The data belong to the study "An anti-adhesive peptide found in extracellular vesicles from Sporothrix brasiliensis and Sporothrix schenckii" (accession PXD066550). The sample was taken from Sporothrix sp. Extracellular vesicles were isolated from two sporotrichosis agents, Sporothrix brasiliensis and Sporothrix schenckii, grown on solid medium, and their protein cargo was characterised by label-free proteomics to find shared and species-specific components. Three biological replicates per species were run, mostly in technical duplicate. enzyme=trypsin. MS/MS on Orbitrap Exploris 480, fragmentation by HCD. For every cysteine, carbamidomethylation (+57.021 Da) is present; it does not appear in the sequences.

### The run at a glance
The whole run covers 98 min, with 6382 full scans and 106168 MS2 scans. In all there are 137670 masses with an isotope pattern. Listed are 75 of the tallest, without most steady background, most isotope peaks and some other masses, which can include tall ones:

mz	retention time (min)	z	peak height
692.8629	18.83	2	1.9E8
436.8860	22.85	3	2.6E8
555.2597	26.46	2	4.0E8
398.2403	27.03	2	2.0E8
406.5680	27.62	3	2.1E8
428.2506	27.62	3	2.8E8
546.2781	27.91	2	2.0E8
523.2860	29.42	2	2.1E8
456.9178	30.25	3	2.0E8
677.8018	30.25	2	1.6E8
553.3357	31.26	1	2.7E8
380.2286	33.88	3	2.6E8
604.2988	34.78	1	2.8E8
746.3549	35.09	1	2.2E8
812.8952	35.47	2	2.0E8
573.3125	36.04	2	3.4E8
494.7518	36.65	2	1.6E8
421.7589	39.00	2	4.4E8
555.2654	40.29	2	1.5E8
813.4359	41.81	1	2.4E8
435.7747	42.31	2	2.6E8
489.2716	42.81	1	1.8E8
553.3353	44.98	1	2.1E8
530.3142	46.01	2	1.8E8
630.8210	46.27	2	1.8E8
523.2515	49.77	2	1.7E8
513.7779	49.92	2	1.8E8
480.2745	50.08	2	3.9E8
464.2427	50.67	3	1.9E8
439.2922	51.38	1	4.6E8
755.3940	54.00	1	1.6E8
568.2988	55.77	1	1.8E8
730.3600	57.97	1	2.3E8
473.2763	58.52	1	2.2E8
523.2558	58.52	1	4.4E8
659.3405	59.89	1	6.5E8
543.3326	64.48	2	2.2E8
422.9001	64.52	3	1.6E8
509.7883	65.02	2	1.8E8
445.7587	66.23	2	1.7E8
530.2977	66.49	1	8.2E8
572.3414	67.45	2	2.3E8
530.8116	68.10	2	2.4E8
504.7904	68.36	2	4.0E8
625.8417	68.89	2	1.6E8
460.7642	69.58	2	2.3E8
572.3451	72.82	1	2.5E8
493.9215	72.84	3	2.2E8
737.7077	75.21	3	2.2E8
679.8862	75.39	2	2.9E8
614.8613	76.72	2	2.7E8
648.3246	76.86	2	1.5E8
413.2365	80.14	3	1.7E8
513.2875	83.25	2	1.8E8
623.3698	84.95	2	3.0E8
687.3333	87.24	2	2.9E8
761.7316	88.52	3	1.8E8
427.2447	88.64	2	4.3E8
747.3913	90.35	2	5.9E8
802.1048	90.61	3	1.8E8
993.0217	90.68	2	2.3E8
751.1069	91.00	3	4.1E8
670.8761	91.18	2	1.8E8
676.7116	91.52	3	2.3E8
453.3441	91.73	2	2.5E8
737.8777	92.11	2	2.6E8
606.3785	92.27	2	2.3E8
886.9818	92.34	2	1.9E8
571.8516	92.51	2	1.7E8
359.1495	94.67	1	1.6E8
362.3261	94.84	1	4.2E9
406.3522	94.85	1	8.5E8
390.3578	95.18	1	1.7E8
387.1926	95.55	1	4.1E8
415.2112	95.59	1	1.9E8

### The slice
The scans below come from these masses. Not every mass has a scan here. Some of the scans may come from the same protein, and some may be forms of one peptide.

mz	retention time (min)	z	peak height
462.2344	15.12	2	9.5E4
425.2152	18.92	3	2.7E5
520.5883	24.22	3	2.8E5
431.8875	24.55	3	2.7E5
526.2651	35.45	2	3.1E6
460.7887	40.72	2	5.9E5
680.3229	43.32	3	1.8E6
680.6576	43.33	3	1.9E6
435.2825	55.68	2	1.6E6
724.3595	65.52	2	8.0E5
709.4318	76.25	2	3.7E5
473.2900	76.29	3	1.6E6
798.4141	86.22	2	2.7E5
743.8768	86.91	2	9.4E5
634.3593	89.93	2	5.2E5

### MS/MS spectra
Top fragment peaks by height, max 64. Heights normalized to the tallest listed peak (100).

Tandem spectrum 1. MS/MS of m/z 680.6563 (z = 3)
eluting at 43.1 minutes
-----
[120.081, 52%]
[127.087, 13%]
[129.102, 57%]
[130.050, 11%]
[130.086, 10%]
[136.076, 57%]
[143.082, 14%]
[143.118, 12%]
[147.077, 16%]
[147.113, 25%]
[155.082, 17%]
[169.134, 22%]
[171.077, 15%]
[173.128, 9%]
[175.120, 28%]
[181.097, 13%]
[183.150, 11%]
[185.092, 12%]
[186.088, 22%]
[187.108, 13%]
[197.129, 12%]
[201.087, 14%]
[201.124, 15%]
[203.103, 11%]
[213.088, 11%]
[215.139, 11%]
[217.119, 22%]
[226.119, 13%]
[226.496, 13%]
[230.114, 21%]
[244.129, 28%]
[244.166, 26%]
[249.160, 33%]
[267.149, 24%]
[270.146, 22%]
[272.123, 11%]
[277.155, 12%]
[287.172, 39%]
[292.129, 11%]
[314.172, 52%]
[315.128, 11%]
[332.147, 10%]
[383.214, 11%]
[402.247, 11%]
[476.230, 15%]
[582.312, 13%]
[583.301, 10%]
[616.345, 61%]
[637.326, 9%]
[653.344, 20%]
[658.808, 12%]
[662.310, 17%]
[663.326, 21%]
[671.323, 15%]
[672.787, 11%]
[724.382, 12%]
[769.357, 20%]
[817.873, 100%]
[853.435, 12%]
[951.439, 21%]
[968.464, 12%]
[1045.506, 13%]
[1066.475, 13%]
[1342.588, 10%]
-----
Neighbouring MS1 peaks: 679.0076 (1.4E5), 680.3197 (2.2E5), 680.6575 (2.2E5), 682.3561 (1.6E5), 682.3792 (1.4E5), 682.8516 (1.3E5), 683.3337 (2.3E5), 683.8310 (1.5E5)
Candidates:
- IYQPPVEEDDEAAAQHAR selected as M+1 (99%)
From: Septin spn4 (spn4, A0ABP0BHT4, Sporothrix eucalyptigena)
Fragment ions: 136.076 [immonium Y], 175.120 [y1], 249.160 [a2], 272.123 [int(EAA)], 277.155 [b2], 383.214 [y3], 582.312 [y5], 653.344 [y6], 724.382 [y7], 769.357 [y14 2+], 817.873 [y15 2+], 853.435 [y8], 951.439 [y9-NH3], 968.464 [y9], 1066.475 [y10-NH3]

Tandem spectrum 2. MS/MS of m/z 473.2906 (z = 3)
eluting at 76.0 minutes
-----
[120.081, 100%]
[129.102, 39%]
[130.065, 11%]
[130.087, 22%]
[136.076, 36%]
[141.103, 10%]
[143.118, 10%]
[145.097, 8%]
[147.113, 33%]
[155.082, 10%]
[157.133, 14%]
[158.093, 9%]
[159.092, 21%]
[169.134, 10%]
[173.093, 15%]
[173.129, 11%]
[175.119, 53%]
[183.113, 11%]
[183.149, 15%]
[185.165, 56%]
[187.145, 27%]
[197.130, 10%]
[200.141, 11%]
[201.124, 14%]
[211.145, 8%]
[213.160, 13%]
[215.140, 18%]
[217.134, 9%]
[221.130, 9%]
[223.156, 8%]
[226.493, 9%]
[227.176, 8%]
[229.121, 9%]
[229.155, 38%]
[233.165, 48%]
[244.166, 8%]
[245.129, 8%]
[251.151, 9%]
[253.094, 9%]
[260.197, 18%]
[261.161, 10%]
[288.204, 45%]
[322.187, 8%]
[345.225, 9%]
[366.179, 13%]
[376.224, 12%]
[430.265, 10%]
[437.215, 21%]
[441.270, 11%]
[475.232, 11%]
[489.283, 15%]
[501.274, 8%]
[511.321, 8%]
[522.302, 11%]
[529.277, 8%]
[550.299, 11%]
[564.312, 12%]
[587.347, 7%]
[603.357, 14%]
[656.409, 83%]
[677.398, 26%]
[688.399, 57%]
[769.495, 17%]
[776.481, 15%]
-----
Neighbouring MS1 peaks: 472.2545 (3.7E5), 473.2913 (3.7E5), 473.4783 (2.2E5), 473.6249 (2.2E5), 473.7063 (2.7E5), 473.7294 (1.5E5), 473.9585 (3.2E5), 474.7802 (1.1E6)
Candidates:
- VIAIDHLPTLVAR (90%)
From: Saccharopine dehydrogenase [NAD(+), L-lysine-forming] (LYS1, A0ABP0AJR9, Sporothrix eucalyptigena)
Fragment ions: 158.093 [y1-NH3], 175.119 [y1], 185.165 [a2], 213.160 [b2], 345.225 [y3], 366.179 [int(IDH)], 437.215 [int(AIDH)], 603.357 [y11 2+], 656.409 [y6], 769.495 [y7]

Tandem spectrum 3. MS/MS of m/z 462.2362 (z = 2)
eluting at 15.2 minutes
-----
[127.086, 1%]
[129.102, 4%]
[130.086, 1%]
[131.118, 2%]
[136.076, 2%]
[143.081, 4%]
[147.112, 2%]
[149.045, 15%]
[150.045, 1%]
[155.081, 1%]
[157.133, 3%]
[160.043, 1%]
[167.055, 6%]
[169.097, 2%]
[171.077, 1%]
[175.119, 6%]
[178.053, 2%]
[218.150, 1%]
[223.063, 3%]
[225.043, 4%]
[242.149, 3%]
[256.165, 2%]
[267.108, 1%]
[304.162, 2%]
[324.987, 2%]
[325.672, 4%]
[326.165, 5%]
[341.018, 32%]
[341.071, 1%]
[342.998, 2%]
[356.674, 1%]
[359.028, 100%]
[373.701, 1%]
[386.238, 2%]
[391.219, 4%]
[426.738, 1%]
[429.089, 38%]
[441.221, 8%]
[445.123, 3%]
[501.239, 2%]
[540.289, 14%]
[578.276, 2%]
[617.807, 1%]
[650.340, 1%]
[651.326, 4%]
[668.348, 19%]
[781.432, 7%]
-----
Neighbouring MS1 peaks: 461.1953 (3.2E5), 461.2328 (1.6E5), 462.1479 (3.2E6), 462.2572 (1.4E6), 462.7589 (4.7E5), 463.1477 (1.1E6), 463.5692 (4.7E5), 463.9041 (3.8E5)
Candidates: unassigned

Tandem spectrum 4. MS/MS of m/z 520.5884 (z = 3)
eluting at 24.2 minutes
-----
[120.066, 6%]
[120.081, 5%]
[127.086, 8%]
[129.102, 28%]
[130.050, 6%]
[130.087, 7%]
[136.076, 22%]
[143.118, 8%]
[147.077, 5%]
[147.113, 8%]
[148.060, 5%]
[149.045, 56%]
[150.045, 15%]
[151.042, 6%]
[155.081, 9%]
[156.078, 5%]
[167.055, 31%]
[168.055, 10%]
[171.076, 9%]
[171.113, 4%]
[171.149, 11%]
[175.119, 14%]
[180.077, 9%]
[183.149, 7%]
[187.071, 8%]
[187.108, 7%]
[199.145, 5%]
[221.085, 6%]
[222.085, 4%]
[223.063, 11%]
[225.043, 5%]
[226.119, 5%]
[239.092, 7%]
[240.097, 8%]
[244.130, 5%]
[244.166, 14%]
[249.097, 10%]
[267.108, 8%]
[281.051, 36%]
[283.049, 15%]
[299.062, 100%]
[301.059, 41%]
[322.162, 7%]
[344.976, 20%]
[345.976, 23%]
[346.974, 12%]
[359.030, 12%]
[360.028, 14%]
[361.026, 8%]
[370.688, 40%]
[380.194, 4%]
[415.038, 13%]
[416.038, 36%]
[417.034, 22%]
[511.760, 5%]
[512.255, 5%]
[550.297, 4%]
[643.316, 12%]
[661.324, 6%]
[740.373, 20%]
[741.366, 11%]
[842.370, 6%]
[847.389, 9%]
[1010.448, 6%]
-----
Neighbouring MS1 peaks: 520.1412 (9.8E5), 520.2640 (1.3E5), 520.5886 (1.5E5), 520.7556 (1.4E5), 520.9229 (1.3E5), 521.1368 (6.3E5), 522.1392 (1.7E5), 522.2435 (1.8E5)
Candidates:
- EHIAVYGEDNEKR (90%)
From: Glutamine synthetase (GLN1, A0ABP0D3X3, Sporothrix eucalyptigena)
Fragment ions: 136.076 [immonium Y], 175.119 [y1], 226.119 [b4 2+], 249.097 [b2-H2O], 267.108 [b2], 322.162 [y5-H2O 2+], 380.194 [b3], 550.297 [b5], 643.316 [y5-H2O], 661.324 [y5], 847.389 [y7], 1010.448 [y8]

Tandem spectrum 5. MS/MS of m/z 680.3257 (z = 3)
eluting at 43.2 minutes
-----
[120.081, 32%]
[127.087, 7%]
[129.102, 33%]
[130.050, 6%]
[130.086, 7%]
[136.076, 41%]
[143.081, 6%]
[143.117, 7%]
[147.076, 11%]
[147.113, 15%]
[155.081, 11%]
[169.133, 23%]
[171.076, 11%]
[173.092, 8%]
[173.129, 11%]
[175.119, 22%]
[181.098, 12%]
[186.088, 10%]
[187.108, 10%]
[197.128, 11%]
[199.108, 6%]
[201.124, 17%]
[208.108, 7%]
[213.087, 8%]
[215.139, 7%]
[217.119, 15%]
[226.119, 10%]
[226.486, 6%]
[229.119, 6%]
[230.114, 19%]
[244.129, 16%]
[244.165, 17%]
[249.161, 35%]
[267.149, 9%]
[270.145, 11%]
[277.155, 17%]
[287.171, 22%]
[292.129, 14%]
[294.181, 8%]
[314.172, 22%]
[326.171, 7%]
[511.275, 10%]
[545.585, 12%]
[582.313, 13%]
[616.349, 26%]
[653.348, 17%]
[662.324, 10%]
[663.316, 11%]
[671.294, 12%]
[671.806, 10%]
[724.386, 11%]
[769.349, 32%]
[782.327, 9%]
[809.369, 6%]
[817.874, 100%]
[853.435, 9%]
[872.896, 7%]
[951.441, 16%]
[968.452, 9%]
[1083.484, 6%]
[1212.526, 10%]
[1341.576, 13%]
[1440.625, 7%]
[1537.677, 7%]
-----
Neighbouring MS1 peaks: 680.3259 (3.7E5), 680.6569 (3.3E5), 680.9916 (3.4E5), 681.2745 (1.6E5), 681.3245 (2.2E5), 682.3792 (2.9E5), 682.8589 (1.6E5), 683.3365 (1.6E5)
Candidates:
- IYQPPVEEDDEAAAQHAR (90%)
From: Septin spn4 (spn4, A0ABP0BHT4, Sporothrix eucalyptigena)
Fragment ions: 136.076 [immonium Y], 143.081 [int(AA)], 169.133 [int(PV-CO)], 175.119 [y1], 197.128 [int(PV)], 201.124 [int(VE-CO)], 226.119 [int(QP)], 229.119 [int(VE)], 249.161 [a2], 277.155 [b2], 292.129 [int(YQ)], 294.181 [int(PPV)], 326.171 [int(PVE)], 511.275 [y4], 545.585 [y15 3+], 582.313 [y5], 653.348 [y6], 671.294 [y12 2+], 724.386 [y7], 769.349 [y14 2+], 809.369 [y15-NH3 2+], 817.874 [y15 2+], 853.435 [y8], 872.896 [y16-H2O 2+], 968.452 [y9], 1083.484 [y10], 1212.526 [y11], 1341.576 [y12], 1440.625 [y13], 1537.677 [y14]

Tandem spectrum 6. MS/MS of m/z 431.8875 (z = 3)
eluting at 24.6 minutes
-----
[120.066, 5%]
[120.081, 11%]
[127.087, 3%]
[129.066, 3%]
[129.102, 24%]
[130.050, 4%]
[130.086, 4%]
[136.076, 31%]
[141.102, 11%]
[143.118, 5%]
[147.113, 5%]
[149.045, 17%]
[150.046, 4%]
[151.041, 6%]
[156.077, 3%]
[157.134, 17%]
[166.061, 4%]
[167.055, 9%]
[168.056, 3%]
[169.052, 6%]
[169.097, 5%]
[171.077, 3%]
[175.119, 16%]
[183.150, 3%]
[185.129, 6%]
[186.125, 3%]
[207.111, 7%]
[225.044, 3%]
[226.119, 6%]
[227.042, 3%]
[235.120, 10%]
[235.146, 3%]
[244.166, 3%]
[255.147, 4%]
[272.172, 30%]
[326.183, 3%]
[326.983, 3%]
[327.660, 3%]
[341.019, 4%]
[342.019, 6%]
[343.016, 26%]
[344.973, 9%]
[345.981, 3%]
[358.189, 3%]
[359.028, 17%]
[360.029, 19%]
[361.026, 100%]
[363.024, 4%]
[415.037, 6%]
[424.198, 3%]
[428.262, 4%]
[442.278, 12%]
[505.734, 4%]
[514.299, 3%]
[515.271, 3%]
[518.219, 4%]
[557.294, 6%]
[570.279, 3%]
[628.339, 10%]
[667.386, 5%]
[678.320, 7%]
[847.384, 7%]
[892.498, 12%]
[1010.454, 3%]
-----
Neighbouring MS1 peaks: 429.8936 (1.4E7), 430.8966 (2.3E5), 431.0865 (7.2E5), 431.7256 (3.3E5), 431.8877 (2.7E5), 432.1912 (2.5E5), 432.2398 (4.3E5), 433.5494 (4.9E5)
Candidates:
- IAVYGEDNEKR (35%)
From: Glutamine synthetase (GLN1, A0ABP0D3X3, Sporothrix eucalyptigena), if the peptide is right
Fragment ions: 136.076 [immonium Y], 157.134 [a2], 175.119 [y1], 185.129 [b2], 424.198 [y7 2+], 505.734 [y8 2+], 847.384 [y7], 1010.454 [y8]

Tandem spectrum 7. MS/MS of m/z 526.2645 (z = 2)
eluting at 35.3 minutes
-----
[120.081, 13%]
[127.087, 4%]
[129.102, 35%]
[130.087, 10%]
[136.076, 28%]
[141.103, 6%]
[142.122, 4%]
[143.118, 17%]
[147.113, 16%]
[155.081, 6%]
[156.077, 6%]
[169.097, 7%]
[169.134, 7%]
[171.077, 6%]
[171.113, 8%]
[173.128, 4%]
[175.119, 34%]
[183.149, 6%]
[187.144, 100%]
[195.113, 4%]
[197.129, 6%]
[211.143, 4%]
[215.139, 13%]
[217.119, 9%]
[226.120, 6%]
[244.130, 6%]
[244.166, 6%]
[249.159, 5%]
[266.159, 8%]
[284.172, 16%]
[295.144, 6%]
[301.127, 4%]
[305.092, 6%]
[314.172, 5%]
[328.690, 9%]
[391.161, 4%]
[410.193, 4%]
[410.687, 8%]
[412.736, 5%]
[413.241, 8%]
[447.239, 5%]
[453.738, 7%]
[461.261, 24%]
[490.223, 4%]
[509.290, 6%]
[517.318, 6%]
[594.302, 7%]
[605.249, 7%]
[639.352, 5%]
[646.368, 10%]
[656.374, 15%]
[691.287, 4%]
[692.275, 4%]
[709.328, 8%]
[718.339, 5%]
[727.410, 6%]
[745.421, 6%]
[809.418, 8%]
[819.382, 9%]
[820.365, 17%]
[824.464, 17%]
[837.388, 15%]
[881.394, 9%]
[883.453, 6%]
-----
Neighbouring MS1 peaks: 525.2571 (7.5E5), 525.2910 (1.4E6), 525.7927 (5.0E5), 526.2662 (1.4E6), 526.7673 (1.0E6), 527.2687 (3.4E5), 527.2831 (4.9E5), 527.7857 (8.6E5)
Candidates:
- TIQDFYHK (50%)
- TLQDFYHK (50%)
From: Glutaredoxin domain-containing protein (SEUCBS140593_004900, A0ABP0BTG7, Sporothrix eucalyptigena)
Fragment ions under the best match: 120.081 [immonium F], 129.102 [y1-H2O], 130.087 [y1-NH3], 136.076 [immonium Y], 147.113 [y1], 187.144 [a2], 197.129 [b2-H2O], 215.139 [b2], 266.159 [y2-H2O], 284.172 [y2], 301.127 [int(YH)], 391.161 [int(QDF)], 410.193 [y6-H2O 2+], 410.687 [y6-NH3 2+], 447.239 [y3], 594.302 [y4], 709.328 [y5], 819.382 [y6-H2O], 820.365 [y6-NH3], 837.388 [y6]

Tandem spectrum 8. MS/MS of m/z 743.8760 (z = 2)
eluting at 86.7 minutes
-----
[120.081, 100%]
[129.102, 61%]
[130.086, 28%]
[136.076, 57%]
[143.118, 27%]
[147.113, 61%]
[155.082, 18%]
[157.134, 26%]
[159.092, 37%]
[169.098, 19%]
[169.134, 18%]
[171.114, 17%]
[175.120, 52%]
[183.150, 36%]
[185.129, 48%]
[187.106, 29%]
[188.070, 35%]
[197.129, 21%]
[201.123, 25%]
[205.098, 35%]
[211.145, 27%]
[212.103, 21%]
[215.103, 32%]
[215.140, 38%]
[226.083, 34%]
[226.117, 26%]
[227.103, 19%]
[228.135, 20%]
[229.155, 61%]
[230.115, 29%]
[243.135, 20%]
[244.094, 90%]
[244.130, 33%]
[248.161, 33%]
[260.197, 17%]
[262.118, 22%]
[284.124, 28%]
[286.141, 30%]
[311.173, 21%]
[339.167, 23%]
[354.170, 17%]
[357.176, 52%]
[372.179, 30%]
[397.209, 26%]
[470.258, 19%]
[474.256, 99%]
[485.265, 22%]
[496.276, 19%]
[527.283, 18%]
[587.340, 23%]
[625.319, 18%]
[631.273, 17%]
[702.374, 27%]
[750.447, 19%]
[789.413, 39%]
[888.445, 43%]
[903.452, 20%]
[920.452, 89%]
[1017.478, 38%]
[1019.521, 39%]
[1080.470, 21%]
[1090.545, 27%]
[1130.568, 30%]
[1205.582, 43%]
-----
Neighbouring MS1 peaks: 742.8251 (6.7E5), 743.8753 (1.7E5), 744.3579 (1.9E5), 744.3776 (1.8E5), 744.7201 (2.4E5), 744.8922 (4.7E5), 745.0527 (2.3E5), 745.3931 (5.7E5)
Candidates:
- ENILEWDLPETK (99%)
From: Saccharopine dehydrogenase [NAD(+), L-lysine-forming] (LYS1, A0ABP0AJR9, Sporothrix eucalyptigena)
Fragment ions: 129.102 [y1-H2O], 130.086 [y1-NH3], 147.113 [y1], 159.092 [immonium W], 226.083 [b2-H2O], 244.094 [b2], 248.161 [y2], 339.167 [b3-H2O], 357.176 [b3], 470.258 [b4], 474.256 [y4], 587.340 [y5], 702.374 [y6], 888.445 [y7], 1017.478 [y8], 1130.568 [y9]

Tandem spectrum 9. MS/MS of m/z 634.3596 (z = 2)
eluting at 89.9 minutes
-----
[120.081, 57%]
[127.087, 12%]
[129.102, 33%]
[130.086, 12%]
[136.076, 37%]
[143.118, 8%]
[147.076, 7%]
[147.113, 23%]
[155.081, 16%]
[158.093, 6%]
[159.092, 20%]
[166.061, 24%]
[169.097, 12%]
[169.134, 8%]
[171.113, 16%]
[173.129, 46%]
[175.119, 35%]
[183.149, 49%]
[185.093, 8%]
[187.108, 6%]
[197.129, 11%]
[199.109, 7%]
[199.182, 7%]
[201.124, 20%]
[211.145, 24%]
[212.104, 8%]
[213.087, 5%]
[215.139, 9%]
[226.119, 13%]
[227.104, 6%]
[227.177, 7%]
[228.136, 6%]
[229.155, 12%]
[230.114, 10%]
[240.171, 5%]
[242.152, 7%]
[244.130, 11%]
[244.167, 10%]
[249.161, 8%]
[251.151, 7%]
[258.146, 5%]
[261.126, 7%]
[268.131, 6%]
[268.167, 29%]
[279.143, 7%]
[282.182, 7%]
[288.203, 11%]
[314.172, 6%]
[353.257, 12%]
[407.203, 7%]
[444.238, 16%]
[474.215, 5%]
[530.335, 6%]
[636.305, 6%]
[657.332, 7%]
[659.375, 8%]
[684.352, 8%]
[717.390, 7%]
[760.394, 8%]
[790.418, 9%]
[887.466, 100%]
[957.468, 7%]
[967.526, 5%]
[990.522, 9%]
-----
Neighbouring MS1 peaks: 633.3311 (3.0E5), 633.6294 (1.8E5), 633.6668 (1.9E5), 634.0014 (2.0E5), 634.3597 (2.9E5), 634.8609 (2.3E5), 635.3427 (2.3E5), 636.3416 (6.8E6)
Candidates:
- LGPLPMELELR (99%)
From: Transcription initiation factor TFIID subunit 5 (TAF5, A0ABP0CAN0, Sporothrix eucalyptigena)
Fragment ions: 143.118 [a2], 158.093 [y1-NH3], 171.113 [b2], 175.119 [y1], 240.171 [a3], 268.167 [b3], 288.203 [y2], 444.238 [y7 2+], 530.335 [y4], 659.375 [y5], 790.418 [y6], 887.466 [y7]

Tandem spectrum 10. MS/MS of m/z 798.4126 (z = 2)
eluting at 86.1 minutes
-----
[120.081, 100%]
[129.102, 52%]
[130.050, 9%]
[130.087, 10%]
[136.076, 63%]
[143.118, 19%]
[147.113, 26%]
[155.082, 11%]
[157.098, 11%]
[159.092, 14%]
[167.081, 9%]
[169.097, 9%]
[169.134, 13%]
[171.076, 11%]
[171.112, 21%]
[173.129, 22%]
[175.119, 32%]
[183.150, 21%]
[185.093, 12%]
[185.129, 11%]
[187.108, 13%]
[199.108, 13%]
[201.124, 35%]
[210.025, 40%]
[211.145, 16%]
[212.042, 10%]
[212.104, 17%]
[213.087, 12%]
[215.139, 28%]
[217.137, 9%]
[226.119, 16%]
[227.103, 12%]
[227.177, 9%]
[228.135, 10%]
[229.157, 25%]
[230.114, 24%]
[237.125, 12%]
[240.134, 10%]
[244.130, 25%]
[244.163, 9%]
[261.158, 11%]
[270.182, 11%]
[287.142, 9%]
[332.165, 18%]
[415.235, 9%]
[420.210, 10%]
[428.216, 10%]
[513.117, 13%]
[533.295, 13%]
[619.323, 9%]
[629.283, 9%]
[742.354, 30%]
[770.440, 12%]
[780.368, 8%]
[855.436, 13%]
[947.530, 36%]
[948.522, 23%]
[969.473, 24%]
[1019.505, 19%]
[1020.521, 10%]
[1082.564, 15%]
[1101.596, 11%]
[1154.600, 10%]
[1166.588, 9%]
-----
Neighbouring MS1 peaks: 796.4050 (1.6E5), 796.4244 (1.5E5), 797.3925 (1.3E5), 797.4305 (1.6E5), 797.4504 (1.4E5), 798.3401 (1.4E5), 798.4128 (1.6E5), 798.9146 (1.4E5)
Candidates:
- SLMVAM[Oxidation]PFAVIGSEK (85%)
From: Septin spn4 (spn4, A0ABP0BHT4, Sporothrix eucalyptigena)
Fragment ions: 120.081 [immonium F], 129.102 [y1-H2O], 130.087 [y1-NH3], 147.113 [y1], 173.129 [a2], 201.124 [b2], 270.182 [int(VIG)], 332.165 [b3], 415.235 [int(PFAV)], 420.210 [y4], 533.295 [y5], 947.530 [y9], 1101.596 [y11-CH4SO]

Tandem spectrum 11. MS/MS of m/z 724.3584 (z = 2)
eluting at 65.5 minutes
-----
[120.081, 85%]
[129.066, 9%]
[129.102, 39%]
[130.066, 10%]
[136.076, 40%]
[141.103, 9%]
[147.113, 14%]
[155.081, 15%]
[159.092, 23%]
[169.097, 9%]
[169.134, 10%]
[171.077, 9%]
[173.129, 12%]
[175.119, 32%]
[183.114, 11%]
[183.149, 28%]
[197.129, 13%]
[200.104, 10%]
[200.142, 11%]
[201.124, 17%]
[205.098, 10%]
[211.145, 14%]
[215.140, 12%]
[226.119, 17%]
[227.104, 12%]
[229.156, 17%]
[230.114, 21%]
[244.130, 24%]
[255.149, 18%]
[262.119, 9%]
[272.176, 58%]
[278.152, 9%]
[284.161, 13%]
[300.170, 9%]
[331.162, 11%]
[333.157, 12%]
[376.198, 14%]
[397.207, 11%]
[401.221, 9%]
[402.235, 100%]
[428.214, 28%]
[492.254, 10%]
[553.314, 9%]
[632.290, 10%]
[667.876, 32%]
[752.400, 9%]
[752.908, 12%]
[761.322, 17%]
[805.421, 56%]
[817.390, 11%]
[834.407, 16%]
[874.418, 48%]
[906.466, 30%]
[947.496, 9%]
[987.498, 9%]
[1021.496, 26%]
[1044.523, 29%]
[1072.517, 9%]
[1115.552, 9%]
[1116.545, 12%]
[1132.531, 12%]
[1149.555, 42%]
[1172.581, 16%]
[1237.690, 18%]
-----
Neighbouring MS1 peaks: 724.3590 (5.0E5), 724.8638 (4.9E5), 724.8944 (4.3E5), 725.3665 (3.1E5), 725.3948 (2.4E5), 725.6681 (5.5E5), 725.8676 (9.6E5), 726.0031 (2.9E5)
Candidates:
- AGFGAGILEDDPGTK (99%)
From: 18S rRNA (Guanine1575-N7)-methyltransferase (BUD23, A0ABP0C399, Sporothrix eucalyptigena)
Fragment ions: 120.081 [immonium F], 129.066 [b2], 129.102 [y1-H2O], 147.113 [y1], 262.119 [int(GFG)], 333.157 [b4], 402.235 [y4], 632.290 [y6], 874.418 [y8], 987.498 [y9], 1044.523 [y10], 1115.552 [y11], 1172.581 [y12]

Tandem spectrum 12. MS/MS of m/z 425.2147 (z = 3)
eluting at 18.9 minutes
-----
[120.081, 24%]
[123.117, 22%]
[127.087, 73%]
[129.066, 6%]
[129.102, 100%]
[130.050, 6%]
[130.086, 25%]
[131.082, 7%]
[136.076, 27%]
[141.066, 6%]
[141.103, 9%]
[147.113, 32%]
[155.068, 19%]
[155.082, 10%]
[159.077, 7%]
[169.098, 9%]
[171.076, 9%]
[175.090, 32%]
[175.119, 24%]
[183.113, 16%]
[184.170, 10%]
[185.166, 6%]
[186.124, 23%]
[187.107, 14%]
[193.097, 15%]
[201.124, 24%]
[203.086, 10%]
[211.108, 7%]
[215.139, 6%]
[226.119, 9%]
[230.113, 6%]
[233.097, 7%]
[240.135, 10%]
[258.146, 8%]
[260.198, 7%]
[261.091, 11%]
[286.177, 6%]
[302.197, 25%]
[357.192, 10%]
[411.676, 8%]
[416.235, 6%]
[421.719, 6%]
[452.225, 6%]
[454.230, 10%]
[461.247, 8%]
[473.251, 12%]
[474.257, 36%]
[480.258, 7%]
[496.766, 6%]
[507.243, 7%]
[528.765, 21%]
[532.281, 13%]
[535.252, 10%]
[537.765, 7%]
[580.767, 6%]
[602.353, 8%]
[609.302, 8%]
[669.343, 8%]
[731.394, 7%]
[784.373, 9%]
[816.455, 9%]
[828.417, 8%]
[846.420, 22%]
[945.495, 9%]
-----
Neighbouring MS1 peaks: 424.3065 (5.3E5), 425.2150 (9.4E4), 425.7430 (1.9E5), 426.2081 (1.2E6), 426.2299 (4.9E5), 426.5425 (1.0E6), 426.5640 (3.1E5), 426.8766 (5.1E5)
Candidates:
- IFTQDHASAQR (90%)
From: Transcription initiation factor TFIID subunit 5 (TAF5, A0ABP0CAN0, Sporothrix eucalyptigena)
Fragment ions: 120.081 [immonium F], 175.119 [y1], 357.192 [y3-NH3], 461.247 [y4], 507.243 [y9 2+], 532.281 [y5], 669.343 [y6], 784.373 [y7]

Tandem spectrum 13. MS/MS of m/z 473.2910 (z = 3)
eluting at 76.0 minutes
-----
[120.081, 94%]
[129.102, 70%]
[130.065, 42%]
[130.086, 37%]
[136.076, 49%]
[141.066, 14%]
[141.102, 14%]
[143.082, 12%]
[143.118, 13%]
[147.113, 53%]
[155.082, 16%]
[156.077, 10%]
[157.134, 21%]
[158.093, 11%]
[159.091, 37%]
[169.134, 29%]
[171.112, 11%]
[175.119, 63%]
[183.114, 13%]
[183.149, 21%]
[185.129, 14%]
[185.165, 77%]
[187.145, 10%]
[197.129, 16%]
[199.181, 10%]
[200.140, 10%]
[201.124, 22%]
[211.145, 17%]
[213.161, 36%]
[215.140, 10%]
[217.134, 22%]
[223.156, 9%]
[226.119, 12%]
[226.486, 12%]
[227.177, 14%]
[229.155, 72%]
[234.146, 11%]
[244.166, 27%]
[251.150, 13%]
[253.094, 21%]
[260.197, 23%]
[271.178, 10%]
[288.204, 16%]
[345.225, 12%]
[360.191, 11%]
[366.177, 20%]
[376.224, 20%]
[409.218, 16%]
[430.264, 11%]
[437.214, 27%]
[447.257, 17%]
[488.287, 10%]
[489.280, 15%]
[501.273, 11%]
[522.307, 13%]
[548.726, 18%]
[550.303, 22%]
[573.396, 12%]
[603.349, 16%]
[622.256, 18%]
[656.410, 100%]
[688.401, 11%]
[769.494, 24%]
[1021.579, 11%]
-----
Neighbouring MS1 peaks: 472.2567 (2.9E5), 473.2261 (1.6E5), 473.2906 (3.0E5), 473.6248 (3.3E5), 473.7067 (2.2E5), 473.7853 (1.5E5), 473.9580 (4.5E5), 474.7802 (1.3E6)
The same precursor as scan 2 and at about the same time. Shared peaks include scan 2's b2, y1, y3, y6, y7 and y11 2+.
Candidates:
- VIAIDHLPTLVAR (99%)
From: Saccharopine dehydrogenase [NAD(+), L-lysine-forming] (LYS1, A0ABP0AJR9, Sporothrix eucalyptigena)
Fragment ions: 158.093 [y1-NH3], 175.119 [y1], 185.165 [a2], 213.161 [b2], 271.178 [y5-H2O 2+], 345.225 [y3], 366.177 [int(IDH)], 437.214 [int(AIDH)], 603.349 [y11 2+], 656.410 [y6], 769.494 [y7], 1021.579 [y9]

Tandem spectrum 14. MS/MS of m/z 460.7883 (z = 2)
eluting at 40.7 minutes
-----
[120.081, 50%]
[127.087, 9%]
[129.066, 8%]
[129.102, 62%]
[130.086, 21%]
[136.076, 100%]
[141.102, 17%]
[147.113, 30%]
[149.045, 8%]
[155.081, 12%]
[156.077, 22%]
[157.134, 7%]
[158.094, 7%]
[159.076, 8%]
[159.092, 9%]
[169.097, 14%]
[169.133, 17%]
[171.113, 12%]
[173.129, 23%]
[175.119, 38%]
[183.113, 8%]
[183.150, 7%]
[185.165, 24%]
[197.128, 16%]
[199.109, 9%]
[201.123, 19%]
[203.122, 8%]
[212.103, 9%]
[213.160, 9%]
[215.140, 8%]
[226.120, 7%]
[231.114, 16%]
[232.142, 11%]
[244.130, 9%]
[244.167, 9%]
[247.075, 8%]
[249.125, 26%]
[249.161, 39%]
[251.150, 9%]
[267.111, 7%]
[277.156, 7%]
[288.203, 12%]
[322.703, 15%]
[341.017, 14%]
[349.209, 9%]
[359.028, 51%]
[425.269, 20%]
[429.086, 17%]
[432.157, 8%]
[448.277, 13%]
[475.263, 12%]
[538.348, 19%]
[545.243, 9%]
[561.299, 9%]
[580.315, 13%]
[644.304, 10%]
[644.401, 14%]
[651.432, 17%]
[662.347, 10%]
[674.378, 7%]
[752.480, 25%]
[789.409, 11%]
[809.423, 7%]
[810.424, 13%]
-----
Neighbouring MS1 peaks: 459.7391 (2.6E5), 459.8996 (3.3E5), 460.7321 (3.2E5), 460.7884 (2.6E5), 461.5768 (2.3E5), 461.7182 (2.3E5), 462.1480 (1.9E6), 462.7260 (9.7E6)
Candidates:
- APTIIHLR (99%)
From: Saccharopine dehydrogenase [NAD(+), L-lysine-forming] (LYS1, A0ABP0AJR9, Sporothrix eucalyptigena)
Fragment ions: 141.102 [a2], 158.094 [y1-NH3], 169.097 [b2], 175.119 [y1], 288.203 [y2], 425.269 [y3], 538.348 [y4], 651.432 [y5], 752.480 [y6]

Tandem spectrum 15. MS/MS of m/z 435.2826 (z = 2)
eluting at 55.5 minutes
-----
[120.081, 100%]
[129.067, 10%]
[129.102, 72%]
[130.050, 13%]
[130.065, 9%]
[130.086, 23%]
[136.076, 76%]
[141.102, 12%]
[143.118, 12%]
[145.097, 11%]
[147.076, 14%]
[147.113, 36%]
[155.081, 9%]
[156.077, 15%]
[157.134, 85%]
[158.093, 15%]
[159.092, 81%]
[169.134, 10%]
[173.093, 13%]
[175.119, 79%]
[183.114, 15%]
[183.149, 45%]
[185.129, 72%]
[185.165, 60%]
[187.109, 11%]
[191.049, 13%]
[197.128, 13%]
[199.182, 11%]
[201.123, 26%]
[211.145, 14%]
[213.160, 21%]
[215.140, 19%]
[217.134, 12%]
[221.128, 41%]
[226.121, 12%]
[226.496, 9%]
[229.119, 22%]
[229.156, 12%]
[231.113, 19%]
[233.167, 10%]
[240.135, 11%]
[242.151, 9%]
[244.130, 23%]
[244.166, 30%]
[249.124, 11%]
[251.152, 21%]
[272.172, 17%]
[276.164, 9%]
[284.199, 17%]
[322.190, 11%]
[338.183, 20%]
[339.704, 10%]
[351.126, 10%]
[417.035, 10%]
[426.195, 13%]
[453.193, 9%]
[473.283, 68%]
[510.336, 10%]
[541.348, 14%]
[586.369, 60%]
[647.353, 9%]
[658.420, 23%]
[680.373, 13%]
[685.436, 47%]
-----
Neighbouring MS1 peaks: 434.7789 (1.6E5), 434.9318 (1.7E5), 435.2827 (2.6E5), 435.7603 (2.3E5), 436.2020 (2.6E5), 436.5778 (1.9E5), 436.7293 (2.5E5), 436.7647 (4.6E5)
Candidates:
- AIVIGALGR (95%)
From: Saccharopine dehydrogenase [NAD(+), L-lysine-forming] (LYS1, A0ABP0AJR9, Sporothrix eucalyptigena)
Fragment ions: 157.134 [a2], 158.093 [y1-NH3], 175.119 [y1], 185.129 [b2], 242.151 [int(IGA)], 284.199 [b3], 473.283 [y5], 586.369 [y6], 685.436 [y7]

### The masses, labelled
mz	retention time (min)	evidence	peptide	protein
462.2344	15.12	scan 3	unlabelled	-
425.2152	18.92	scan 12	IFTQDHASAQR	TAF5
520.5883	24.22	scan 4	EHIAVYGEDNEKR	GLN1
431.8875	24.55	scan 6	IAVYGEDNEKR (only a guess)	GLN1, if the peptide is right
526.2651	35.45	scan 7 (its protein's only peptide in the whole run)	TIQDFYHK (I or L uncertain)	Glutaredoxin domain-containing protein (A0ABP0BTG7) (rests on one peptide)
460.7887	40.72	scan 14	APTIIHLR	LYS1
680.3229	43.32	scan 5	IYQPPVEEDDEAAAQHAR	spn4
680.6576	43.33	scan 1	IYQPPVEEDDEAAAQHAR selected as M+1	spn4
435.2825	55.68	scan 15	AIVIGALGR	LYS1
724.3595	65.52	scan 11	AGFGAGILEDDPGTK	BUD23
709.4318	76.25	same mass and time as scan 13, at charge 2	VIAIDHLPTLVAR	LYS1
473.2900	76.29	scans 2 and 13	VIAIDHLPTLVAR	LYS1
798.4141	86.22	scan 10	SLMVAM[Oxidation]PFAVIGSEK	spn4
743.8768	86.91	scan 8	ENILEWDLPETK	LYS1
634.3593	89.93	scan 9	LGPLPMELELR	TAF5

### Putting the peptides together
- Scans 1, 5 and 10: 2 peptides of Septin spn4 (spn4, A0ABP0BHT4, Sporothrix eucalyptigena). These scans cover residues 207-239 of its 387 residues.
- Scans 2, 8, 13, 14 and 15: 4 peptides of Saccharopine dehydrogenase [NAD(+), L-lysine-forming] (LYS1, A0ABP0AJR9, Sporothrix eucalyptigena). These scans cover residues 2-9, 195-203, 220-231 and 318-330 of its 374 residues.
- Scans 9 and 12: 2 peptides of Transcription initiation factor TFIID subunit 5 (TAF5, A0ABP0CAN0, Sporothrix eucalyptigena). These scans cover residues 255-265 and 499-509 of its 750 residues.